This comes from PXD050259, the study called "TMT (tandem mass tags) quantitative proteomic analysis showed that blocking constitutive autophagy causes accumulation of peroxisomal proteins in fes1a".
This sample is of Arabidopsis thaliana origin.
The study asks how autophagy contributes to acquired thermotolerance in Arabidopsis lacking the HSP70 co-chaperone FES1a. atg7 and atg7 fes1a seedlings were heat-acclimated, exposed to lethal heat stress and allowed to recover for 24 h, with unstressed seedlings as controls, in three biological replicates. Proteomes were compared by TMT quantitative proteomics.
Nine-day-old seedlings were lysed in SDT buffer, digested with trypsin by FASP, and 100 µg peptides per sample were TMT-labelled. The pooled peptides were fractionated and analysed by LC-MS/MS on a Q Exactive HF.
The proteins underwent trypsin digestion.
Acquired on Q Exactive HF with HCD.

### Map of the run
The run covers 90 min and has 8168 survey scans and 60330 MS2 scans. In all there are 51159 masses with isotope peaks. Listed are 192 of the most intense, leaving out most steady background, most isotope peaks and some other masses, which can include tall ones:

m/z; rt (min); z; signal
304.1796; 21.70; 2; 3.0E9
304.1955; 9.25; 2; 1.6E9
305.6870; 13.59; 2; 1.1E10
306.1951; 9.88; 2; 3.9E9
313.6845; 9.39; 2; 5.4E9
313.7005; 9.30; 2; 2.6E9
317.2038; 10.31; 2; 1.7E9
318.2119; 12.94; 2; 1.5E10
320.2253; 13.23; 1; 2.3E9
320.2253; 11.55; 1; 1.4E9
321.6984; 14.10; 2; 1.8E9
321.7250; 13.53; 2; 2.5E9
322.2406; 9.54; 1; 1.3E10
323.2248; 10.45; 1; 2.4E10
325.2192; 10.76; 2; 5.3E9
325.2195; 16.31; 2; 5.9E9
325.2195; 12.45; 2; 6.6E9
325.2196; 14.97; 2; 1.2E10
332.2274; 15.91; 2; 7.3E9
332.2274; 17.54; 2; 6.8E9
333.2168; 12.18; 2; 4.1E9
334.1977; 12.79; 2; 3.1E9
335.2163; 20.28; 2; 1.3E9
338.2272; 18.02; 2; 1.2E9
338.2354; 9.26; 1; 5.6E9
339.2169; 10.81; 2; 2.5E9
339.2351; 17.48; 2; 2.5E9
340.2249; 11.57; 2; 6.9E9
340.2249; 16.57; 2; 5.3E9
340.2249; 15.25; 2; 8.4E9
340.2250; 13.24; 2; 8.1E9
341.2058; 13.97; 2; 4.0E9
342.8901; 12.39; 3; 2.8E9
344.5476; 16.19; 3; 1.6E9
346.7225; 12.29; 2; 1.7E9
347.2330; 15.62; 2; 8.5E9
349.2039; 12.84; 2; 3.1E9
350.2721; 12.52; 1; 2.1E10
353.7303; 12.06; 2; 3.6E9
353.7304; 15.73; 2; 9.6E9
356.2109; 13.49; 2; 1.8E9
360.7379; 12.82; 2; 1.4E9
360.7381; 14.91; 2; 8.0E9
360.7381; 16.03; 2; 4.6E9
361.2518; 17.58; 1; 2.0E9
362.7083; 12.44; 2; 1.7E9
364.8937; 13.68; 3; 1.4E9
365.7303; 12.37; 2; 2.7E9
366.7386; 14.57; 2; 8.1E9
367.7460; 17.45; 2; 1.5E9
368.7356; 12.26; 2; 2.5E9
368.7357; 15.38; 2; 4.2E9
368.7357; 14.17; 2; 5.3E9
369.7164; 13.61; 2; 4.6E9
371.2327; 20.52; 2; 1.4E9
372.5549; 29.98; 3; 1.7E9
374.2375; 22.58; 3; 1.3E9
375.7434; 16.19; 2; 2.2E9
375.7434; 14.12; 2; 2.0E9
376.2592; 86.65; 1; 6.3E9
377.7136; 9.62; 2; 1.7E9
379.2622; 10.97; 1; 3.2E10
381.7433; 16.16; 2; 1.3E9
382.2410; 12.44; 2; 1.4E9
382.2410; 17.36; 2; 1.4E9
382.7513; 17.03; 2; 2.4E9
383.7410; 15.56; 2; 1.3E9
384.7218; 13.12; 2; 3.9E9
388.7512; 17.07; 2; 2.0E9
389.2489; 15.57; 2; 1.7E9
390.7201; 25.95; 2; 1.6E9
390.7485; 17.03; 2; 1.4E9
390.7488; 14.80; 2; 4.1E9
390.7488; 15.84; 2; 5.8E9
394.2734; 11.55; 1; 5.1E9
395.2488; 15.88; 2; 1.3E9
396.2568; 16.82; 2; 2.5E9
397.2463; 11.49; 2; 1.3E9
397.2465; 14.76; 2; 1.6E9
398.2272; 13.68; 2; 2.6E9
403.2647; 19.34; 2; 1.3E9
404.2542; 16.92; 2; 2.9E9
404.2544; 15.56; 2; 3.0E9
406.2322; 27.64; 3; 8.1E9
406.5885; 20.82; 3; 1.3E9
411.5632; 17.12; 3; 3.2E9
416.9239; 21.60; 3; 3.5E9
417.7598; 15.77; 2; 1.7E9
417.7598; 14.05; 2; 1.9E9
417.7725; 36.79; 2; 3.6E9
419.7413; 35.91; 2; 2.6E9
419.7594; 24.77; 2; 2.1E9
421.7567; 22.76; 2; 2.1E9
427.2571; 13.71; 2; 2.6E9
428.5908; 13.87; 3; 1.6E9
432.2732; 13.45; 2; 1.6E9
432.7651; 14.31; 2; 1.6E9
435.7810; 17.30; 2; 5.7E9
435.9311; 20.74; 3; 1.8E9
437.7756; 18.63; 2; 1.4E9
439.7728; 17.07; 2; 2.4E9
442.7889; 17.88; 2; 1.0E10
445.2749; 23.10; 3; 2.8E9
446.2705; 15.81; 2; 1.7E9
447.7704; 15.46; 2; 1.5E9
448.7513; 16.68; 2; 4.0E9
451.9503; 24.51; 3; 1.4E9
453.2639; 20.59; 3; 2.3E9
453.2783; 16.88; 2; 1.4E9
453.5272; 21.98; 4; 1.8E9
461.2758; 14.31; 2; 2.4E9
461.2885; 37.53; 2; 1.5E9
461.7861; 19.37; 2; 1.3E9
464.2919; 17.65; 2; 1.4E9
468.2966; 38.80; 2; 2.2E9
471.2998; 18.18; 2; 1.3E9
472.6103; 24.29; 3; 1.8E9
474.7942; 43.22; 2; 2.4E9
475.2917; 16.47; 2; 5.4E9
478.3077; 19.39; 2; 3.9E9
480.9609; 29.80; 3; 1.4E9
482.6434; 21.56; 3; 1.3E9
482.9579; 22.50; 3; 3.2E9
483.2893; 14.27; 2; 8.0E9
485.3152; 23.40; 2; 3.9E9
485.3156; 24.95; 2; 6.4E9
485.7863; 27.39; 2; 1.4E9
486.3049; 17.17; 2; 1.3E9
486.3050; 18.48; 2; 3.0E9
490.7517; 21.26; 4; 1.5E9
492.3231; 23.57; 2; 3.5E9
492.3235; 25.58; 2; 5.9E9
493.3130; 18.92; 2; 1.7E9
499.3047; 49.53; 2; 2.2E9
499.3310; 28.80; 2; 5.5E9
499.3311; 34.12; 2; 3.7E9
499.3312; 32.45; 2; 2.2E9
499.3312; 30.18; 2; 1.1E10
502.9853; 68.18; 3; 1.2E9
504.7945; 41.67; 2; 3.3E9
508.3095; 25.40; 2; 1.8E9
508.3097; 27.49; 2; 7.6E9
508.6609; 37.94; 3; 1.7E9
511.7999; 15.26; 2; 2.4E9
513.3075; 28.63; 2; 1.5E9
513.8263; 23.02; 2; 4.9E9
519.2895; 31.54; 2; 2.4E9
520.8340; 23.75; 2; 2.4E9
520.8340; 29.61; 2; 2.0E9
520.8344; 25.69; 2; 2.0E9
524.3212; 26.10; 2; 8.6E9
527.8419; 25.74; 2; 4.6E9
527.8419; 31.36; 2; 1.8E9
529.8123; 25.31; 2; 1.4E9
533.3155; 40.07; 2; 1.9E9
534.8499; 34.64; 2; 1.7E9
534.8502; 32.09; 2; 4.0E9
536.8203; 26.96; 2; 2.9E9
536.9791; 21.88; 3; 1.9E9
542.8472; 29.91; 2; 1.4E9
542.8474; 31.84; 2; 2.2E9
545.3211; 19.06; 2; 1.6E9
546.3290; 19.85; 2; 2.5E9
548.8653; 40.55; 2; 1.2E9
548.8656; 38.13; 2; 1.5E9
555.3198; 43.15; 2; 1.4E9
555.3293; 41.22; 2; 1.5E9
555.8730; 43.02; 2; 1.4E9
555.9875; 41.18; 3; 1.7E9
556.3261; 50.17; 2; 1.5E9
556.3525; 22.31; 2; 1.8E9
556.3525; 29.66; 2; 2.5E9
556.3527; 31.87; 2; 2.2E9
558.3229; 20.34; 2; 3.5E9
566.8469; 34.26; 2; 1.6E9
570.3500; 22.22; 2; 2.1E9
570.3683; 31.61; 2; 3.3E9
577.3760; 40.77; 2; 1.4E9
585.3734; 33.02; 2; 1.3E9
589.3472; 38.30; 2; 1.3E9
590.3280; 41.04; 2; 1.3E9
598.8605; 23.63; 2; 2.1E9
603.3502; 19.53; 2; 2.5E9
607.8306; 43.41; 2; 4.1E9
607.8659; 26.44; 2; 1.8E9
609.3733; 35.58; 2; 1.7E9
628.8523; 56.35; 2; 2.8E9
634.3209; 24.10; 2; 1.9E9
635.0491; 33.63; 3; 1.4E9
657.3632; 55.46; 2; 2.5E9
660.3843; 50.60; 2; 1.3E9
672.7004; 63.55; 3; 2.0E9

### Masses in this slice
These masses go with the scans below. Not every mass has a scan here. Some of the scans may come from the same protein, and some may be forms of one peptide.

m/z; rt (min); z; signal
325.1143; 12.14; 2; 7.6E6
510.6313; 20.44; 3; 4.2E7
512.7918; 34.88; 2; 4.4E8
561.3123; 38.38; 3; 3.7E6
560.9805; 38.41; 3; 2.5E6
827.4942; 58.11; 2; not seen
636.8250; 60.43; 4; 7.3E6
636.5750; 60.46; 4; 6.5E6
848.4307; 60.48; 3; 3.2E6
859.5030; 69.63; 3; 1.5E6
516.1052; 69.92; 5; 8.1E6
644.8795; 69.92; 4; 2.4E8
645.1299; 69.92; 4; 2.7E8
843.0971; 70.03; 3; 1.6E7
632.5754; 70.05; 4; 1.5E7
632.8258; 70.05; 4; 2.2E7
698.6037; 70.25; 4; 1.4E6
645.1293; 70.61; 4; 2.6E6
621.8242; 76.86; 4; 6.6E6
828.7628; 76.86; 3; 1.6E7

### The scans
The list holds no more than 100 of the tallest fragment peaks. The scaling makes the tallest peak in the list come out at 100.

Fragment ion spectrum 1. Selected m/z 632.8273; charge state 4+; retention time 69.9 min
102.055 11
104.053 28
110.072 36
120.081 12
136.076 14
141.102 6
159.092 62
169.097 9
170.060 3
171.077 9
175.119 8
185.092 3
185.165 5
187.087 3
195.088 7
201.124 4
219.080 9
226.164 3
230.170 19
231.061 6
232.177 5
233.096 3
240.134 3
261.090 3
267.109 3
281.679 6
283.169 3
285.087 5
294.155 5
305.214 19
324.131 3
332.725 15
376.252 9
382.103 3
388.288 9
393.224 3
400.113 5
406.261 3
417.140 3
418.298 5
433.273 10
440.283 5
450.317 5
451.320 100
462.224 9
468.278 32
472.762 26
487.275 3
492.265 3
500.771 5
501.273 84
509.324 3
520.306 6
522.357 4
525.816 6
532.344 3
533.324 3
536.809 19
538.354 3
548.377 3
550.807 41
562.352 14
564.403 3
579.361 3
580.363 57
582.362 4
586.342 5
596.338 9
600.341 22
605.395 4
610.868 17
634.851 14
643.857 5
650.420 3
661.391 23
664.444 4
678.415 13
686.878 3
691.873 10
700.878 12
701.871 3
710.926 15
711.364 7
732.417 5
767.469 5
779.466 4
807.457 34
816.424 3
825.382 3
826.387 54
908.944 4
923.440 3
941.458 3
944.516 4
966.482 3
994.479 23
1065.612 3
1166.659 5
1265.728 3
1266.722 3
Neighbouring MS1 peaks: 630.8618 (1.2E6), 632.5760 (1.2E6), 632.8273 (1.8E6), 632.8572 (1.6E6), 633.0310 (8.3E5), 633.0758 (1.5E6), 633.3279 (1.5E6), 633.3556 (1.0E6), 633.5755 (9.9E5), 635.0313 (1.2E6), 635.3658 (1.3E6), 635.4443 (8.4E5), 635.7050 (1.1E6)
Ion assignments: 451.320: y1 +K[TMTpro], 226.164: y1^2, 580.363: y2 +E, 941.458: y5 +DDM, 468.278: b1 +[TMTpro]-Y, 678.415: b3 +PI, 807.457: b4 +E, 944.516: b5 +H, 472.762: b5^2, 501.273: b6^2 +G, 550.807: b7^2 +V, 600.341: b8^2 +V, 643.857: b9^2 +S, 700.878: b10^2 +N, 908.944: b13^2 +WDD, 562.352: y2-H2O, 281.679: y2-H2O^2, 923.440: y5-H2O, 462.224: y5-H2O^2, 492.265: b6-H2O^2, 634.851: b9-H2O^2, 691.873: b10-H2O^2, 440.283: a1, 650.420: a3, 779.466: a4, 195.088: internal HG, 231.061: internal DD, 233.096: internal ME-CO, 261.090: internal ME, 267.109: internal EH, 294.155: internal HGV, 324.131: internal EHG, 393.224: internal HGVV, 417.140: internal WDD, 102.055: imm(E), 104.053: imm(M), 110.072: imm(H), 136.076: imm(Y), 159.092: imm(W), 305.214: cleaved tag
Likeliest peptide: [TMTpro]-YPIEHGVVSNWDDMEK[TMTpro] picked at isotope +1 [almost certain]

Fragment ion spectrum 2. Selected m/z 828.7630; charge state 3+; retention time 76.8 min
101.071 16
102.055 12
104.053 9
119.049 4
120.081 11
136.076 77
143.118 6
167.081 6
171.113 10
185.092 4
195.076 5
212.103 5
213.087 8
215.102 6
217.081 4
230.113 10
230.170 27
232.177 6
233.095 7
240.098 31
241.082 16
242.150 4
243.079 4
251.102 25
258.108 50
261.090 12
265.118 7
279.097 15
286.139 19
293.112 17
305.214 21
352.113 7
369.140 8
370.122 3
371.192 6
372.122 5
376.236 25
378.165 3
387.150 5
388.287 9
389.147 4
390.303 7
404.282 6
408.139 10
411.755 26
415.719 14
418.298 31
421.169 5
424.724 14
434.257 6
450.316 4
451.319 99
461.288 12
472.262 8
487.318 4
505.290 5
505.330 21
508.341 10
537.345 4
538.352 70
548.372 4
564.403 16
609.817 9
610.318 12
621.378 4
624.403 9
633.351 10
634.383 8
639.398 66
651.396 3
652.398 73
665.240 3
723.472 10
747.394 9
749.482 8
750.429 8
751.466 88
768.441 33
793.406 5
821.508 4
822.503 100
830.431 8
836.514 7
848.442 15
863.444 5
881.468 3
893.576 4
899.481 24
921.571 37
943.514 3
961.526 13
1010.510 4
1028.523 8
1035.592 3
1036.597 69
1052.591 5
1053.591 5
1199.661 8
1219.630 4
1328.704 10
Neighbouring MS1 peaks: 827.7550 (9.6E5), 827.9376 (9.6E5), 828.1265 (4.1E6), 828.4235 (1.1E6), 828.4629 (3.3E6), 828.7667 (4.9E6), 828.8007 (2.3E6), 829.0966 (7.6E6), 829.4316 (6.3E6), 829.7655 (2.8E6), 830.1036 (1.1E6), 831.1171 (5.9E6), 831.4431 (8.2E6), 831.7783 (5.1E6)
Ion assignments: 451.319: y1 +K[TMTpro], 538.352: y2 +S, 639.398: y3 +T, 768.441: y4 +E, 899.481: y5 +M, 1028.523: y6 +E, 418.298: b1 +[TMTpro]-L, 505.330: b2 +S, 652.398: b3 +F, 751.466: b4 +V, 822.503: b5 +A, 921.571: b6 +V, 1036.597: b7 +D, 1199.661: b8 +Y, 1328.704: b9 +E, 750.429: y4-H2O, 881.468: y5-H2O, 1010.510: y6-H2O, 487.318: b2-H2O, 634.383: b3-H2O, 390.303: a1, 624.403: a3, 723.472: a4, 893.576: a6, 143.118: internal VA-CO, 171.113: internal VA, 215.102: internal VD, 230.113: internal EQ-CO, 233.095: internal EM-CO, 240.098: internal EQ-H2O, 243.079: internal EM-H2O, 251.102: internal DY-CO, 258.108: internal EQ, 261.090: internal EM, 265.118: internal YE-CO, 279.097: internal DY, 286.139: internal AVD, 293.112: internal YE, 369.140: internal EQE-H2O, 378.165: internal VDY, 387.150: internal EQE, 389.147: internal QEM, 408.139: internal DYE, 421.169: internal YEQ, 101.071: imm(Q), 102.055: imm(E), 104.053: imm(M), 120.081: imm(F), 136.076: imm(Y), 305.214: cleaved tag
Likeliest peptide: [TMTpro]-LSFVAVDYEQEMETSK[TMTpro] [almost certain]

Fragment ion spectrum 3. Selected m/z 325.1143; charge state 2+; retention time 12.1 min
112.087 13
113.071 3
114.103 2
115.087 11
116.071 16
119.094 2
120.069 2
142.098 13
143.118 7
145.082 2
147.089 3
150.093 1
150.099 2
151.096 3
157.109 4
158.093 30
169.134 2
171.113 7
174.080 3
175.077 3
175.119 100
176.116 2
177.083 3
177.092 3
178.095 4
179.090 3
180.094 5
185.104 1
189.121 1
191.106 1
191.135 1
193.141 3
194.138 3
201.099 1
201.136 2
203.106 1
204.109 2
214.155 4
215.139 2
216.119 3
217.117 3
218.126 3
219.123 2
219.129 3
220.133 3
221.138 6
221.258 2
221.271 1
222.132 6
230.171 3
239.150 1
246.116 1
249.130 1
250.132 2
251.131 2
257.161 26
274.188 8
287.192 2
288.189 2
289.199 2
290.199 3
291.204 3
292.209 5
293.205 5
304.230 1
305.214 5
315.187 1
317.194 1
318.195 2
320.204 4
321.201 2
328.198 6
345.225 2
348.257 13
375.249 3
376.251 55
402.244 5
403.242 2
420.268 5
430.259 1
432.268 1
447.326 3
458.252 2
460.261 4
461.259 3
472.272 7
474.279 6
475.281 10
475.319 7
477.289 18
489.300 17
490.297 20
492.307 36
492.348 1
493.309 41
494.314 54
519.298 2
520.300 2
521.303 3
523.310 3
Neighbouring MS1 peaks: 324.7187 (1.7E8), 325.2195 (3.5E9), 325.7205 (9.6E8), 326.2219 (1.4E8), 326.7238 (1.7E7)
Ion assignments: none
Likeliest peptide: no confident match

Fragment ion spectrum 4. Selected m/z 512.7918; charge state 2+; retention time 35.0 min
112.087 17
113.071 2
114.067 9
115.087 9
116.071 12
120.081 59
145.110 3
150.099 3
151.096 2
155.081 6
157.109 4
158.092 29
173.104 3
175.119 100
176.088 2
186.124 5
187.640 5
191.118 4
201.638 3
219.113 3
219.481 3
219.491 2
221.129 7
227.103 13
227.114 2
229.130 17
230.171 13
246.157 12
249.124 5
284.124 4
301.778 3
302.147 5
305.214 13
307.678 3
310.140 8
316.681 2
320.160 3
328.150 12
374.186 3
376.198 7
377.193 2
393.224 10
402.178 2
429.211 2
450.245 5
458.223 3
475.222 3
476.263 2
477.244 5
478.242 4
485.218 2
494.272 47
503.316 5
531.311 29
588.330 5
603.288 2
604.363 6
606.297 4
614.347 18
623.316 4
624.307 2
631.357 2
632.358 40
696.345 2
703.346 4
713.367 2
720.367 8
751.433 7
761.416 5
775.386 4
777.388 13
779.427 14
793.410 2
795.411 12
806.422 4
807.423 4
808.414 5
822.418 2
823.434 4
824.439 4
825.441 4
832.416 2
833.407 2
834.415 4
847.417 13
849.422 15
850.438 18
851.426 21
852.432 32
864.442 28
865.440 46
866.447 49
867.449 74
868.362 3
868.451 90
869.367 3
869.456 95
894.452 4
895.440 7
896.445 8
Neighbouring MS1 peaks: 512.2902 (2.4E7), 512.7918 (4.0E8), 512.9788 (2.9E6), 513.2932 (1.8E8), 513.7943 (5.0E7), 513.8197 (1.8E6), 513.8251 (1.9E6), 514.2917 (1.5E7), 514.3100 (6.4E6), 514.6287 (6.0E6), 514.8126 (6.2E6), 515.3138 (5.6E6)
Ion assignments: none
Likeliest peptide: no reliable match

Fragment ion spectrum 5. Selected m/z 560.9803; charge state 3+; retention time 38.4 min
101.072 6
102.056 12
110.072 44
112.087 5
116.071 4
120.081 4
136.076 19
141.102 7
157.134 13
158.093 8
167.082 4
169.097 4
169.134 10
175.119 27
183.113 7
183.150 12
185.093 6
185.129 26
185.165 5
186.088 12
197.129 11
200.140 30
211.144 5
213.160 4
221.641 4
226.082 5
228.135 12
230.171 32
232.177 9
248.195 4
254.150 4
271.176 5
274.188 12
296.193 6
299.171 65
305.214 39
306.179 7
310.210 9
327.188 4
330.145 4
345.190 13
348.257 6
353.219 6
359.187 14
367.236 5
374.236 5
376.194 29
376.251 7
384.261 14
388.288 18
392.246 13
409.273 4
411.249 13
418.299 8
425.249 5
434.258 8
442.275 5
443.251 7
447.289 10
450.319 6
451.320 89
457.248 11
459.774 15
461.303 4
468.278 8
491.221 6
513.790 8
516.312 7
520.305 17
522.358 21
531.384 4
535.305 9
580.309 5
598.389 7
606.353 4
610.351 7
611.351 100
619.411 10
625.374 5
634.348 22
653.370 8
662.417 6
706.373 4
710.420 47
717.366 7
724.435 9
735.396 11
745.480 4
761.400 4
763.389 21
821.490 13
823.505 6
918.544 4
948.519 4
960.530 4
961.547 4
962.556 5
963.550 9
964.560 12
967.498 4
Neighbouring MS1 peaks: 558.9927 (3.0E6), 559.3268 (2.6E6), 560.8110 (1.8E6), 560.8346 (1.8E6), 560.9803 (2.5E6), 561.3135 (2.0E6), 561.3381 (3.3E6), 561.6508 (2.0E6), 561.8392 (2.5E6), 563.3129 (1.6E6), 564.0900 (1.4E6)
Ion assignments: 451.320: y1 +K[TMTpro], 611.351: y2 +C[Carbamidomethyl], 306.179: y2^2, 724.435: y3 +L, 821.490: y4 +P, 411.249: y4^2, 918.544: y5 +P, 459.774: y5^2, 392.246: b1 +[TMTpro]-S, 520.305: b2 +Q, 634.348: b3 +N, 763.389: b4 +E, 606.353: a3, 735.396: a4, 101.072: imm(Q), 102.056: imm(E), 305.214: cleaved tag
Likeliest peptide: [TMTpro]-SQNEPPLC[Carbamidomethyl]K[TMTpro] [almost certain]

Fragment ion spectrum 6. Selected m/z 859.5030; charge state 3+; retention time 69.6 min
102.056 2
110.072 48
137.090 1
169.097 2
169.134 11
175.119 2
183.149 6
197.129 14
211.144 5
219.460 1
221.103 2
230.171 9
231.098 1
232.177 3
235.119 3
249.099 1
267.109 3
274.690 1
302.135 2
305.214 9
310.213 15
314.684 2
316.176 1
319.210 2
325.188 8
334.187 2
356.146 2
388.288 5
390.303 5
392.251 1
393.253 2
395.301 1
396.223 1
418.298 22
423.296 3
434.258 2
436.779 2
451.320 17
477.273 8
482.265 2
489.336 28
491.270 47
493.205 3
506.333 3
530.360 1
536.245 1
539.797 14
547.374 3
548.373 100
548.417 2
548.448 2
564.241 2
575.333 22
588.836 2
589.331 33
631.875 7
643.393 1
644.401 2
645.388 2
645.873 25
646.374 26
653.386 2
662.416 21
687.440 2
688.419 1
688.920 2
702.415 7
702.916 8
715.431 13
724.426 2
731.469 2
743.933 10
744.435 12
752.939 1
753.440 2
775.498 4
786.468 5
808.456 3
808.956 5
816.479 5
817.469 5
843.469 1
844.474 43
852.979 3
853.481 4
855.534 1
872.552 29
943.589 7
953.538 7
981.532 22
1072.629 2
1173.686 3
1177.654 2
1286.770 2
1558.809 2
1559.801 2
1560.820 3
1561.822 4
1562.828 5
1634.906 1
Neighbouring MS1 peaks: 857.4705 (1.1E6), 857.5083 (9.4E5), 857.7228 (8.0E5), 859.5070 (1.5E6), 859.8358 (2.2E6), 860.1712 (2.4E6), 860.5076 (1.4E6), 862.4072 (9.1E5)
Ion assignments: 451.320: y1 +K[TMTpro], 548.373: y2 +P, 274.690: y2^2, 662.416: y3 +N, 775.498: y4 +L, 872.552: y5 +P, 436.779: y5^2, 943.589: y6 +A, 1072.629: y7 +E, 1173.686: y8 +T, 1286.770: y9 +L, 418.298: b1 +[TMTpro]-I, 489.336: b2 +A, 715.431: b4 +PE, 844.474: b5 +E, 981.532: b6 +H, 491.270: b6^2, 539.797: b7^2 +P, 1177.654: b8 +V, 589.331: b8^2, 645.873: b9^2 +L, 702.415: b10^2 +L, 752.939: b11^2 +T, 852.979: b13^2 +EA, 530.360: y2-H2O, 644.401: y3-H2O, 645.388: y3-NH3, 855.534: y5-NH3, 482.265: b6-H2O^2, 743.933: b11-H2O^2, 808.456: b12-H2O^2, 390.303: a1, 687.440: a4, 816.479: a5, 953.538: a6, 169.097: internal AP, 169.134: internal PV-CO, 183.149: internal PL-CO, 197.129: internal PV, 211.144: internal PL, 231.098: internal TE, 235.119: internal HP, 249.099: internal EH-H2O, 267.109: internal EH, 302.135: internal TEA, 310.213: internal PVL, 325.188: internal PLN, 334.187: internal HPV, 356.146: internal PEE, 396.223: internal APLN, 423.296: internal PVLL, 493.205: internal PEEH, 653.386: internal PVLLTE, 102.056: imm(E), 110.072: imm(H), 305.214: cleaved tag, 646.374: b9^2 M+1, 702.916: b10^2 M+1, 744.435: b11-H2O^2 M+1, 753.440: b11^2 M+1, 808.956: b12-H2O^2 M+1, 853.481: b13^2 M+1
Likeliest peptide: [TMTpro]-IAPEEHPVLLTEAPLNPK[TMTpro] [almost certain]

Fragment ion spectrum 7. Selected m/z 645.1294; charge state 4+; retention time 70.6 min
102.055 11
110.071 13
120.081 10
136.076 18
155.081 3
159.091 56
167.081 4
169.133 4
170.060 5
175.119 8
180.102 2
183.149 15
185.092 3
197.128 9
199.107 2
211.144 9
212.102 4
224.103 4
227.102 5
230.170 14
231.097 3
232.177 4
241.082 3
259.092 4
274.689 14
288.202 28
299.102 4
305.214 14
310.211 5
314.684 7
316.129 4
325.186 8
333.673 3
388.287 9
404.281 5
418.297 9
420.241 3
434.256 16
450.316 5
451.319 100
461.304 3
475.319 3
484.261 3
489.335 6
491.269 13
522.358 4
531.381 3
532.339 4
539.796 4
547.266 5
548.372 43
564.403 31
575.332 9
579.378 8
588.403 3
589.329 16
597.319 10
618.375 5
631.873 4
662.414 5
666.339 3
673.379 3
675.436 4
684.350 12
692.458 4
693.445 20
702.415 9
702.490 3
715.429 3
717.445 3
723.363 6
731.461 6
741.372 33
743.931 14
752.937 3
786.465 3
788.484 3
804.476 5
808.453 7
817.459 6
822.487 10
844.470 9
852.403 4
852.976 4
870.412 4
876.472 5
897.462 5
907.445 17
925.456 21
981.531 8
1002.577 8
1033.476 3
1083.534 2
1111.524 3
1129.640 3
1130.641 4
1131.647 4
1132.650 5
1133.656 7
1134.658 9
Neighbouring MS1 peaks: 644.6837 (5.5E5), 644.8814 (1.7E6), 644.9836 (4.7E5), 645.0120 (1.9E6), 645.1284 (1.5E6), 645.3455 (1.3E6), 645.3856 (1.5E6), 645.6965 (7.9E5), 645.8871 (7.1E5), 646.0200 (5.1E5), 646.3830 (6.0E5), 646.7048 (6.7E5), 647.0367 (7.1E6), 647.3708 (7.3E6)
Ion assignments: 451.319: y1 +K[TMTpro], 548.372: y2 +P, 274.689: y2^2, 662.414: y3 +N, 418.297: b1 +[TMTpro]-I, 489.335: b2 +A, 715.429: b4 +PE, 844.470: b5 +E, 981.531: b6 +H, 491.269: b6^2, 539.796: b7^2 +P, 589.329: b8^2 +V, 702.415: b10^2 +LL, 752.937: b11^2 +T, 817.459: b12^2 +E, 852.976: b13^2 +A, 743.931: b11-H2O^2, 808.453: b12-H2O^2, 310.211: internal PVL, 325.186: internal PLN, 102.055: imm(E), 110.071: imm(H), 305.214: cleaved tag
Likeliest peptide: [TMTpro]-IAPEEHPVLLTEAPLNPK[TMTpro] picked at isotope +1 [almost certain]

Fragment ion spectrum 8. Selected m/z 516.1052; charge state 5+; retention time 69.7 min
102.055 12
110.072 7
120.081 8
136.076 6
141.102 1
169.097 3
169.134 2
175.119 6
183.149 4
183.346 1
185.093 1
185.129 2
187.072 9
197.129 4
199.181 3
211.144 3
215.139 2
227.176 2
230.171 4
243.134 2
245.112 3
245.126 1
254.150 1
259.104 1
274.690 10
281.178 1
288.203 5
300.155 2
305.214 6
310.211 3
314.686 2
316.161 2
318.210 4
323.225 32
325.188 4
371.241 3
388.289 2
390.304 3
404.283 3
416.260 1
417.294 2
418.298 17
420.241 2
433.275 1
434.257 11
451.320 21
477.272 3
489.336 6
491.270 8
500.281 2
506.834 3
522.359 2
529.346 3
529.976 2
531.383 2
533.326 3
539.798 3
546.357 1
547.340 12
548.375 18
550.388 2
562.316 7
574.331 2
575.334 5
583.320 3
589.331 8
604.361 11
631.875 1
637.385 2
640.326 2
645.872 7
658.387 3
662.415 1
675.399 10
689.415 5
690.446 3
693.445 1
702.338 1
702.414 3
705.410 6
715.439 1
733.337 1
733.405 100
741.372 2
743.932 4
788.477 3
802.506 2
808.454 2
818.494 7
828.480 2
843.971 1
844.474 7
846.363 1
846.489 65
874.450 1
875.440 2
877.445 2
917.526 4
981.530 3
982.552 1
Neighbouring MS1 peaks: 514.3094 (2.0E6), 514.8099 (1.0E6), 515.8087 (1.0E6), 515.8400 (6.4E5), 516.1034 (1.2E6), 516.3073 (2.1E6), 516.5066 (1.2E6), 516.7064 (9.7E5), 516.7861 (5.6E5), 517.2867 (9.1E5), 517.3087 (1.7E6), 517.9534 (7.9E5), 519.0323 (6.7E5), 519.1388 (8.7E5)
Same neutral mass as scan 6, in a different charge state and at about the same time. Shared peaks include that scan's b7^2, b8^2, b9^2, b10^2, y1, y2, y2^2 and y3.
Ion assignments: 451.320: y1 +K[TMTpro], 548.375: y2 +P, 274.690: y2^2, 662.415: y3 +N, 418.298: b1 +[TMTpro]-I, 489.336: b2 +A, 844.474: b5 +PEE, 981.530: b6 +H, 491.270: b6^2, 539.798: b7^2 +P, 589.331: b8^2 +V, 645.872: b9^2 +L, 702.414: b10^2 +L, 743.932: b11-H2O^2, 808.454: b12-H2O^2, 843.971: b13-H2O^2, 390.304: a1, 310.211: internal PVL, 325.188: internal PLN, 102.055: imm(E), 110.072: imm(H), 305.214: cleaved tag
Likeliest peptide: [TMTpro]-IAPEEHPVLLTEAPLNPK[TMTpro] [almost certain]

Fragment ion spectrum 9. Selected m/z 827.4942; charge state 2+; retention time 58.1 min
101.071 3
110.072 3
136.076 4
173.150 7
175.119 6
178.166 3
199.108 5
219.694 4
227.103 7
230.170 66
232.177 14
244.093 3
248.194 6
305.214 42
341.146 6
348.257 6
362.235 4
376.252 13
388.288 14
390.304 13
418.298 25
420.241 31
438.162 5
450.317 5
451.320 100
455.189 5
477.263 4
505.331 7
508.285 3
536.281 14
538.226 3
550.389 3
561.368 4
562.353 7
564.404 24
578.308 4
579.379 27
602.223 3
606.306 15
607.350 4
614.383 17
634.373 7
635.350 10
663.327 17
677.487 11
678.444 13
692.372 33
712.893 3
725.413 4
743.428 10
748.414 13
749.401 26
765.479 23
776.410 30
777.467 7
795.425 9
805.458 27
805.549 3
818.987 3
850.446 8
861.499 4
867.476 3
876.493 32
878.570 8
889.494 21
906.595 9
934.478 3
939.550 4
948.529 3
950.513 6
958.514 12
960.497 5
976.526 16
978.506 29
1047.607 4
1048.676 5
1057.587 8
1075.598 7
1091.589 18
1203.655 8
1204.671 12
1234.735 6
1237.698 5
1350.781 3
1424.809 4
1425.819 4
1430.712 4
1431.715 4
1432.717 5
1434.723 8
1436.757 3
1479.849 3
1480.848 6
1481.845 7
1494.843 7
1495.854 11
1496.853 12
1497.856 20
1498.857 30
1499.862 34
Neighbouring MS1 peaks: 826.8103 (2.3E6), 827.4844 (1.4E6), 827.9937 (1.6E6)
Ion assignments: 451.320: y1 +K[TMTpro], 579.379: y2 +Q, 678.444: y3 +V, 765.479: y4 +S, 878.570: y5 +L, 1048.676: y7 +GL, 1234.735: y9 +GE, 420.241: b1 +[TMTpro]-D, 477.263: b2 +G, 606.306: b3 +E, 663.327: b4 +G, 776.410: b5 +L, 889.494: b6 +L, 976.526: b7 +S, 1075.598: b8 +V, 1203.655: b9 +Q, 561.368: y2-H2O, 562.353: y2-NH3, 958.514: b7-H2O, 1057.587: b8-H2O, 578.308: a3, 748.414: a5, 861.499: a6, 948.529: a7, 1047.607: a8, 244.093: internal GEG, 101.071: imm(Q), 305.214: cleaved tag
Likeliest peptide: [TMTpro]-DGEGLLSVQK[TMTpro] [highly likely]

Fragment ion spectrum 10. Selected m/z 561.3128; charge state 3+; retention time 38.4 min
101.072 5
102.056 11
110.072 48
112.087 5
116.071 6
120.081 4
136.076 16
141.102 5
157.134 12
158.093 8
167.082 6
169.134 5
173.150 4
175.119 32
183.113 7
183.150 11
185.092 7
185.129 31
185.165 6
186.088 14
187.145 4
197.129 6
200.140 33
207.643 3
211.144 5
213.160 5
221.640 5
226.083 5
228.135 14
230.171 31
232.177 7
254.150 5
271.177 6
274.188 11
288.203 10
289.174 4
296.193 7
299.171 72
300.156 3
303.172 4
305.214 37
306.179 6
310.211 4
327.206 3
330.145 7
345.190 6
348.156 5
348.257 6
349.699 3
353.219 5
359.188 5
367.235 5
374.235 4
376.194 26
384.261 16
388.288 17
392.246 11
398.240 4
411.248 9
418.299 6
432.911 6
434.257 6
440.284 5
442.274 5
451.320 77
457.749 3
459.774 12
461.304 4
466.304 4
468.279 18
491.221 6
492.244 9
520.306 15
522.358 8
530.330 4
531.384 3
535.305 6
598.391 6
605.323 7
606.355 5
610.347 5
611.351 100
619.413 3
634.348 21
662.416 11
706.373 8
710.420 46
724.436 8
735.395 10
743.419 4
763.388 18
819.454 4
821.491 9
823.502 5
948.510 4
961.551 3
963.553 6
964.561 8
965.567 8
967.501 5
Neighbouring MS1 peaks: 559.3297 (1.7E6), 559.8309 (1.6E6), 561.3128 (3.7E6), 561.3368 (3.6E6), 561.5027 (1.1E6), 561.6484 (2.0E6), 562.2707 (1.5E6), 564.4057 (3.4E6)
Ion assignments: 451.320: y1 +K[TMTpro], 611.351: y2 +C[Carbamidomethyl], 306.179: y2^2, 724.436: y3 +L, 821.491: y4 +P, 411.248: y4^2, 459.774: y5^2 +P, 392.246: b1 +[TMTpro]-S, 520.306: b2 +Q, 634.348: b3 +N, 763.388: b4 +E, 606.355: a3, 735.395: a4, 101.072: imm(Q), 102.056: imm(E), 305.214: cleaved tag
Likeliest peptide: [TMTpro]-SQNEPPLC[Carbamidomethyl]K[TMTpro] picked at isotope +1 [almost certain]

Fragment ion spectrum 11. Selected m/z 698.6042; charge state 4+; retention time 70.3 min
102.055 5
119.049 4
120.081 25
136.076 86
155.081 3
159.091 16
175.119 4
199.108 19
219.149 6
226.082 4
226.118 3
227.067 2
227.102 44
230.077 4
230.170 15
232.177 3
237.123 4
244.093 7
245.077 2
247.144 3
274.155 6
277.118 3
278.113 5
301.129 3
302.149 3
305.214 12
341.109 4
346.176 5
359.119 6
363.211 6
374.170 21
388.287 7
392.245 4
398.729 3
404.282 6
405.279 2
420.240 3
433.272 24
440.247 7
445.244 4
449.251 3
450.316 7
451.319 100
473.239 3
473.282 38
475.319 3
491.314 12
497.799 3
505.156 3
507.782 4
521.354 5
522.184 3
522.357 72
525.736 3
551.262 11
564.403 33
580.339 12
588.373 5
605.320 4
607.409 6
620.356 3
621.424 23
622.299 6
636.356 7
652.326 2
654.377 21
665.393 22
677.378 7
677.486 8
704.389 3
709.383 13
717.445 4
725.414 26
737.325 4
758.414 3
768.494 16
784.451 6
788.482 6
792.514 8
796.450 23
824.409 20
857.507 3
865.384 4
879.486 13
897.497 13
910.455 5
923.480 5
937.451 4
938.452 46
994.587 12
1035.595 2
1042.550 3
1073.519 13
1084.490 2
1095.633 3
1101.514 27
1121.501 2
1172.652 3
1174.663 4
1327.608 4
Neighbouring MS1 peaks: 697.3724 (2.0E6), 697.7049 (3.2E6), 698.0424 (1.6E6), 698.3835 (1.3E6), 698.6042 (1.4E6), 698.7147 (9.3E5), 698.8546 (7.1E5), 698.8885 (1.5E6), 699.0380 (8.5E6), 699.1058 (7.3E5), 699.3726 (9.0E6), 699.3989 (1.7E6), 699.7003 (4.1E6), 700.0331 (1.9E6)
Ion assignments: 451.319: y1 +K[TMTpro], 588.373: y2 +H, 1174.663: y7, 636.356: y8^2 +P, 420.240: b1 +[TMTpro]-D, 622.299: b3 +SD, 737.325: b4 +D, 865.384: b5 +Q, 1121.501: b8 +NAA, 677.378: y9-NH3^2, 392.245: a1, 102.055: imm(E), 159.091: imm(W), 305.214: cleaved tag
Likeliest peptide: [TMTpro]-DSDDQNAAWNVPLEAC[Carbamidomethyl]IHK[TMTpro] [highly likely]
Likely co-fragmented peptide: [TMTpro]-QFEDNYPEFVAK[TMTpro], charge 3, m/z 699.04; its peaks: 522.357: y2, 580.339: b2, 621.424: y3, 709.383: b3, 768.494: y4, 824.409: b4, 938.452: b5, 994.587: y6, 1101.514: b6, 1327.608: b8

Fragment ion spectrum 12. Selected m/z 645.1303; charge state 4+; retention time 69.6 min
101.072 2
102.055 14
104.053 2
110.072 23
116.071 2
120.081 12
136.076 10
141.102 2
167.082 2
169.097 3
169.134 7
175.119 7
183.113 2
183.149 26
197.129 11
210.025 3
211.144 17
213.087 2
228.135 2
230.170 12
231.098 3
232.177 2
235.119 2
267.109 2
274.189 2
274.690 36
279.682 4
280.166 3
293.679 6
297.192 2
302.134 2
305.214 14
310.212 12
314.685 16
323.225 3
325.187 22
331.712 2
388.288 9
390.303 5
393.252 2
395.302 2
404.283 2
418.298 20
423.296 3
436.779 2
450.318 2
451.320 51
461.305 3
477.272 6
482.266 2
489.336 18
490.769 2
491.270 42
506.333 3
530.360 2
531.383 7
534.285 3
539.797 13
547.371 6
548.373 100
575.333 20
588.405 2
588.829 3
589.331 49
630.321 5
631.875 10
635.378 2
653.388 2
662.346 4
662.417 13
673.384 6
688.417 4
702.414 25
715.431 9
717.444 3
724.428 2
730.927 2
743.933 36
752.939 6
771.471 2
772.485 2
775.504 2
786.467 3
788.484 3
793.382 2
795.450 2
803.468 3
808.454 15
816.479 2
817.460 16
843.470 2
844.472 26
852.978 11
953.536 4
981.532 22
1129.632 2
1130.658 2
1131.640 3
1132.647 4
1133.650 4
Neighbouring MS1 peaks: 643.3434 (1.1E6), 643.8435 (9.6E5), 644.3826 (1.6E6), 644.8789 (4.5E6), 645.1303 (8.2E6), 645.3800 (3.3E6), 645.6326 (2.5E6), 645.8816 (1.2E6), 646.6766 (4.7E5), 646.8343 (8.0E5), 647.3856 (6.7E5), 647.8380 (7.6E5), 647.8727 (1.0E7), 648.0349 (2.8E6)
Ion assignments: 451.320: y1 +K[TMTpro], 548.373: y2 +P, 274.690: y2^2, 662.417: y3 +N, 331.712: y3^2, 775.504: y4 +L, 436.779: y5^2 +P, 418.298: b1 +[TMTpro]-I, 489.336: b2 +A, 715.431: b4 +PE, 844.472: b5 +E, 981.532: b6 +H, 491.270: b6^2, 539.797: b7^2 +P, 589.331: b8^2 +V, 702.414: b10^2 +LL, 752.939: b11^2 +T, 817.460: b12^2 +E, 852.978: b13^2 +A, 530.360: y2-H2O, 635.378: y9-NH3^2, 482.266: b6-H2O^2, 743.933: b11-H2O^2, 808.454: b12-H2O^2, 390.303: a1, 816.479: a5, 953.536: a6, 141.102: internal AP-CO, 169.097: internal AP, 169.134: internal PV-CO, 183.149: internal PL-CO, 197.129: internal PV, 211.144: internal PL, 213.087: internal TE-H2O, 228.135: internal LN, 231.098: internal TE, 235.119: internal HP, 267.109: internal EH, 302.134: internal TEA, 310.212: internal PVL, 325.187: internal PLN, 423.296: internal PVLL, 653.388: internal PVLLTE, 102.055: imm(E), 110.072: imm(H), 305.214: cleaved tag
Likeliest peptide: [TMTpro]-IAPEEHPVLLTEAPLNPK[TMTpro] picked at isotope +1 [almost certain]

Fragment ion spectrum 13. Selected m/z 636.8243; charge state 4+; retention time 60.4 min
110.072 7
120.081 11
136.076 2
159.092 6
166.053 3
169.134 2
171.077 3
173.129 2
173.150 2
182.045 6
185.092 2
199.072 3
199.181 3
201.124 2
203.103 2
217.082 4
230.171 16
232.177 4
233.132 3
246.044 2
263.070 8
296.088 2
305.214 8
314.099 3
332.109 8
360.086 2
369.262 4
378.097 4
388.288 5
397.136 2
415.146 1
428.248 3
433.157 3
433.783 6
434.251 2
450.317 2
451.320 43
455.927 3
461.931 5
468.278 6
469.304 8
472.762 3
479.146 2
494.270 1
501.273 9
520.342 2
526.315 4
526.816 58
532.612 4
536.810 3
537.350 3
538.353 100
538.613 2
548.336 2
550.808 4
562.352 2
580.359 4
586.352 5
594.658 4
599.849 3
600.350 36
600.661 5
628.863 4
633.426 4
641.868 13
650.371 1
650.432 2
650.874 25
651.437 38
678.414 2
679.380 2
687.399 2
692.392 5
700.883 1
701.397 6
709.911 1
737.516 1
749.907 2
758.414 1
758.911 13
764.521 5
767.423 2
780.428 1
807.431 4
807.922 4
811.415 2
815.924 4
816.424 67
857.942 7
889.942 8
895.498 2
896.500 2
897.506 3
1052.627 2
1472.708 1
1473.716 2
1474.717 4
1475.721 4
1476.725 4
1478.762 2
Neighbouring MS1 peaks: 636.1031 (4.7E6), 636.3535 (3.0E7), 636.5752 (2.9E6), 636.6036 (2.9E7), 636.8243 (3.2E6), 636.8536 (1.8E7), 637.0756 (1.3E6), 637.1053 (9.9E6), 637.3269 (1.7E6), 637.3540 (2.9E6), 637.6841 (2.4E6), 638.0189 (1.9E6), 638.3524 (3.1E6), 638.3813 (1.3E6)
Ion assignments: 451.320: y1 +K[TMTpro], 580.359: y2 +E, 468.278: b1 +[TMTpro]-Y, 678.414: b3 +PI, 472.762: b5^2 +EH, 501.273: b6^2 +G, 550.808: b7^2 +V, 700.883: b10^2 +VSN, 562.352: y2-H2O, 110.072: imm(H), 136.076: imm(Y), 159.092: imm(W), 305.214: cleaved tag
Likeliest peptide: [TMTpro]-YPIEHGVVSNWDDM[Oxidation]EK[TMTpro] picked at isotope +1 [highly likely]

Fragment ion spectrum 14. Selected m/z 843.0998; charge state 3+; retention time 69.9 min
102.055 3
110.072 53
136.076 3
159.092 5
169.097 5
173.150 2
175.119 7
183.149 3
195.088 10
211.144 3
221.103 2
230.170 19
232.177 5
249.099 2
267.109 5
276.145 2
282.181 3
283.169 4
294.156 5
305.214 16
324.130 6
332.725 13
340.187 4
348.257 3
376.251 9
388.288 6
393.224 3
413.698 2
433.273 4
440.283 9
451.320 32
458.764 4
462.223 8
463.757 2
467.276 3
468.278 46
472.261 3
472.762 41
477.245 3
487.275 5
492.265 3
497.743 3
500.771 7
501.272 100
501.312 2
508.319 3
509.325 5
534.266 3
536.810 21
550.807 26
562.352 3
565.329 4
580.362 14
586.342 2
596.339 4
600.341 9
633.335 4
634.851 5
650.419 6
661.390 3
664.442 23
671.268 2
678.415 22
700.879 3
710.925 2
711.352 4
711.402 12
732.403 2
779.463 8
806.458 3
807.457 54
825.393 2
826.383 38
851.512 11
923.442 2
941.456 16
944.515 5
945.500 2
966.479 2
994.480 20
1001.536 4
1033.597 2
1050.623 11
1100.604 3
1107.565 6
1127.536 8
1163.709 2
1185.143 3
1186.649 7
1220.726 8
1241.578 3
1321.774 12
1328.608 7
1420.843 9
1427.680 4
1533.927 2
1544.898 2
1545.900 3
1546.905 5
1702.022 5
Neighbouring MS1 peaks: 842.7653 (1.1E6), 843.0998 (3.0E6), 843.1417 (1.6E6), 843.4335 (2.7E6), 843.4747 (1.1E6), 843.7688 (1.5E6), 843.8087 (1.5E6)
Ion assignments: 451.320: y1 +K[TMTpro], 580.362: y2 +E, 711.402: y3 +M, 941.456: y5 +DD, 1127.536: y6 +W, 1241.578: y7 +N, 1328.608: y8 +S, 1427.680: y9 +V, 468.278: b1 +[TMTpro]-Y, 565.329: b2 +P, 678.415: b3 +I, 807.457: b4 +E, 944.515: b5 +H, 472.762: b5^2, 1001.536: b6 +G, 501.272: b6^2, 1100.604: b7 +V, 550.807: b7^2, 600.341: b8^2 +V, 700.879: b10^2 +SN, 562.352: y2-H2O, 923.442: y5-H2O, 462.223: y5-H2O^2, 463.757: b5-H2O^2, 492.265: b6-H2O^2, 634.851: b9-H2O^2, 440.283: a1, 650.419: a3, 779.463: a4, 183.149: internal PI-CO, 195.088: internal HG, 211.144: internal PI, 249.099: internal EH-H2O, 267.109: internal EH, 294.156: internal HGV, 324.130: internal EHG, 340.187: internal PIE, 393.224: internal HGVV, 477.245: internal PIEH, 534.266: internal PIEHG, 633.335: internal PIEHGV, 102.055: imm(E), 110.072: imm(H), 136.076: imm(Y), 159.092: imm(W), 305.214: cleaved tag
Likeliest peptide: [TMTpro]-YPIEHGVVSNWDDMEK[TMTpro] [almost certain]
Likely co-fragmented peptide: [TMTpro]-AGYDDPAIVTGIGTIDGK[TMTpro]R, charge 3, m/z 843.14; its peaks: 175.119: y1, 433.273: b2, 596.339: b3, 664.442: y3, 994.480: b7, 1050.623: y7, 1107.565: b8, 1163.709: y8, 1220.726: y9, 1321.774: y10, 1420.843: y11, 1533.927: y12, 1702.022: y14

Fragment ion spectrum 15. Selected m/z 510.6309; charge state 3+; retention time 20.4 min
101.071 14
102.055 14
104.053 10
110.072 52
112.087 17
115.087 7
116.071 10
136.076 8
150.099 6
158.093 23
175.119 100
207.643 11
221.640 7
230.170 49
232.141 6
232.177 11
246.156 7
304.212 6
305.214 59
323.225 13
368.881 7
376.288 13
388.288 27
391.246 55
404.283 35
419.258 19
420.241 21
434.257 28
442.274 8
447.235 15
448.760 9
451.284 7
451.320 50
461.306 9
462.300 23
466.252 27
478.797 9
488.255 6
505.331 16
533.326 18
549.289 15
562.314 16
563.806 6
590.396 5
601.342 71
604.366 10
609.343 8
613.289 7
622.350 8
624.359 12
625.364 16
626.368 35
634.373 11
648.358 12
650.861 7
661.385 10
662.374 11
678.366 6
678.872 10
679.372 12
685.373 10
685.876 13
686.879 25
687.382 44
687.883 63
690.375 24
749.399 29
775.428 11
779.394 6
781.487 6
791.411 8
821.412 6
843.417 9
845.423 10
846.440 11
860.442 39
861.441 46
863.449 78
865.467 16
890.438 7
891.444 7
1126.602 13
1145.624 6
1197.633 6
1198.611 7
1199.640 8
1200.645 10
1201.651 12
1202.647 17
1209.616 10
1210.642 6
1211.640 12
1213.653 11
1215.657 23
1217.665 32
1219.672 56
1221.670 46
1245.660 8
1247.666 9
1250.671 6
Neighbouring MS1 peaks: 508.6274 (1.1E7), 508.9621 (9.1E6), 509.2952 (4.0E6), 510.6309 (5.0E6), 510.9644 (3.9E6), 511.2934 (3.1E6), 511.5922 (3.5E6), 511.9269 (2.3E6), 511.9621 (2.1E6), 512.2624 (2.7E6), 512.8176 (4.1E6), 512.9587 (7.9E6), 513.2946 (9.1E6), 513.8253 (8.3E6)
Ion assignments: 175.119: y1 +R, 304.212: y2^2 +K[TMTpro], 781.487: y4 +SS, 391.246: y4^2, 448.760: y5^2 +D, 1126.602: y7 +TE, 563.806: y7^2, 404.283: b1 +[TMTpro]-V, 505.331: b2 +T, 634.373: b3 +E, 749.399: b4 +D, 158.093: y1-NH3, 590.396: y2-NH3, 376.288: a1, 102.055: imm(E), 112.087: imm(R-NH3), 305.214: cleaved tag
Likeliest peptide: [TMTpro]-VTEDSSK[TMTpro]R [almost certain]

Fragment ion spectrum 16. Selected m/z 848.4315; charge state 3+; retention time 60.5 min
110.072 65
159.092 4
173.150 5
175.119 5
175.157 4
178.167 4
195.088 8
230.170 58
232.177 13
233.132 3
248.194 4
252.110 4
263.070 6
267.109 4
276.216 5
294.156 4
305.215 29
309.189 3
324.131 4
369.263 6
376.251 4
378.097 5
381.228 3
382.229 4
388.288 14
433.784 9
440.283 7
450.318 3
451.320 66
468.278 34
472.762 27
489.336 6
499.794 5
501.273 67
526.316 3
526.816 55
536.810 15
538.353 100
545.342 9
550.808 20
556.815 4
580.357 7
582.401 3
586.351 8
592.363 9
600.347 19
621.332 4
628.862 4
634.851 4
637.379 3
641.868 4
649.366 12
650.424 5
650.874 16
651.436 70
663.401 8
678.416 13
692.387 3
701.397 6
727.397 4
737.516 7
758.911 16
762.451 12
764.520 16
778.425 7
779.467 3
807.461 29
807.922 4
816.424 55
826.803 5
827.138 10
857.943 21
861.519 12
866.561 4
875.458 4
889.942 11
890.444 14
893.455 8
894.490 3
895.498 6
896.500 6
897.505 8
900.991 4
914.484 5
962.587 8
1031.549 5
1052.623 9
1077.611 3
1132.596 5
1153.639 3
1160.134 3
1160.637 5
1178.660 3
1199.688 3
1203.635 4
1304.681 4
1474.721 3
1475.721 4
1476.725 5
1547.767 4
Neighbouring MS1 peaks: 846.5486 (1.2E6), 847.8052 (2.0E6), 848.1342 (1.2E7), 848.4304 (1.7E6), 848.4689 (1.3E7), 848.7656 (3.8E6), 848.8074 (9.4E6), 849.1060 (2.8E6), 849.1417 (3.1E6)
Compared with scan 14, this peptide measures about 16.00 Da heavier. The peaks in common include scan 14's b1, b3, b4, b5^2, b6^2, b7^2, b8^2 and y1. Moved by the same mass: that scan's y3 to 727.397.
Ion assignments: 451.320: y1 +K[TMTpro], 727.397: y3 +M[Oxidation]E, 468.278: b1 +[TMTpro]-Y, 678.416: b3 +PI, 807.461: b4 +E, 472.762: b5^2 +H, 501.273: b6^2 +G, 550.808: b7^2 +V, 600.347: b8^2 +V, 663.401: y3-CH4SO, 778.425: y4-CH4SO, 893.455: y5-CH4SO, 634.851: b9-H2O^2, 440.283: a1, 650.424: a3, 779.467: a4, 294.156: internal HGV, 324.131: internal EHG, 378.097: internal DDM[Oxidation], 110.072: imm(H), 159.092: imm(W), 305.215: cleaved tag
Likeliest peptide: [TMTpro]-YPIEHGVVSNWDDM[Oxidation]EK[TMTpro] [almost certain]
Likely co-fragmented peptide: [TMTpro]-K[TMTpro]EADFTTDDM[Oxidation]ILSK[TMTpro], charge 3, m/z 848.14; its peaks: 538.353: y2, 651.436: y3, 764.520: y4, 866.561: b2, 1052.623: b4, 1199.688: b5

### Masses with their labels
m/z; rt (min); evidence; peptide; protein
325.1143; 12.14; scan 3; unknown; -
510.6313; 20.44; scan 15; [TMTpro]-VTEDSSK[TMTpro]R; At1g29470 (or a close relative)
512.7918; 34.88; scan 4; unknown; -
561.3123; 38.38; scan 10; [TMTpro]-SQNEPPLC[Carbamidomethyl]K[TMTpro] picked at isotope +1; At1g29470
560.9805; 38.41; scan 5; [TMTpro]-SQNEPPLC[Carbamidomethyl]K[TMTpro]; At1g29470
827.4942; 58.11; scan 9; [TMTpro]-DGEGLLSVQK[TMTpro]; At1g29470
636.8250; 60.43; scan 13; [TMTpro]-YPIEHGVVSNWDDM[Oxidation]EK[TMTpro] picked at isotope +1; ACT2 (or a close relative)
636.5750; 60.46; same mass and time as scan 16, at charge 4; [TMTpro]-YPIEHGVVSNWDDM[Oxidation]EK[TMTpro]; ACT2 (or a close relative)
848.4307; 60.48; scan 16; [TMTpro]-YPIEHGVVSNWDDM[Oxidation]EK[TMTpro]; ACT2 (or a close relative)
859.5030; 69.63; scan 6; [TMTpro]-IAPEEHPVLLTEAPLNPK[TMTpro]; ACT2 (or a close relative)
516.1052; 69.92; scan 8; [TMTpro]-IAPEEHPVLLTEAPLNPK[TMTpro]; ACT2 (or a close relative)
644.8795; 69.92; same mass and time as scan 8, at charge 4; [TMTpro]-IAPEEHPVLLTEAPLNPK[TMTpro]; ACT2 (or a close relative)
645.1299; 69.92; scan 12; [TMTpro]-IAPEEHPVLLTEAPLNPK[TMTpro] picked at isotope +1; ACT2 (or a close relative)
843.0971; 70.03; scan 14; [TMTpro]-YPIEHGVVSNWDDMEK[TMTpro]; ACT2 (or a close relative)
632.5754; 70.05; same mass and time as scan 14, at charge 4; [TMTpro]-YPIEHGVVSNWDDMEK[TMTpro]; ACT2 (or a close relative)
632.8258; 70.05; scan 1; [TMTpro]-YPIEHGVVSNWDDMEK[TMTpro] picked at isotope +1; ACT2 (or a close relative)
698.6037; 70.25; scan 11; [TMTpro]-DSDDQNAAWNVPLEAC[Carbamidomethyl]IHK[TMTpro]; At1g29470
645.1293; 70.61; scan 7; [TMTpro]-IAPEEHPVLLTEAPLNPK[TMTpro] picked at isotope +1; ACT2 (or a close relative)
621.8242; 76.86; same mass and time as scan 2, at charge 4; [TMTpro]-LSFVAVDYEQEMETSK[TMTpro]; ACT2 (or a close relative)
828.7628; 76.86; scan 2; [TMTpro]-LSFVAVDYEQEMETSK[TMTpro]; ACT2 (or a close relative)

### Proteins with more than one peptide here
- Scans 1, 2, 6, 7, 8, 12, 13, 14 and 16: 3 peptides of Actin-2 (ACT2, Q96292). These scans cover residues 71-86, 98-115 and 218-233 of its 377 residues. Each could also come from a close relative.
- Scans 5, 9, 10, 11 and 15: 4 peptides of Probable methyltransferase PMT24 (At1g29470, Q6NPR7). These scans cover residues 523-558 and 745-754 of its 770 residues. 1 of the peptides could also come from a close relative.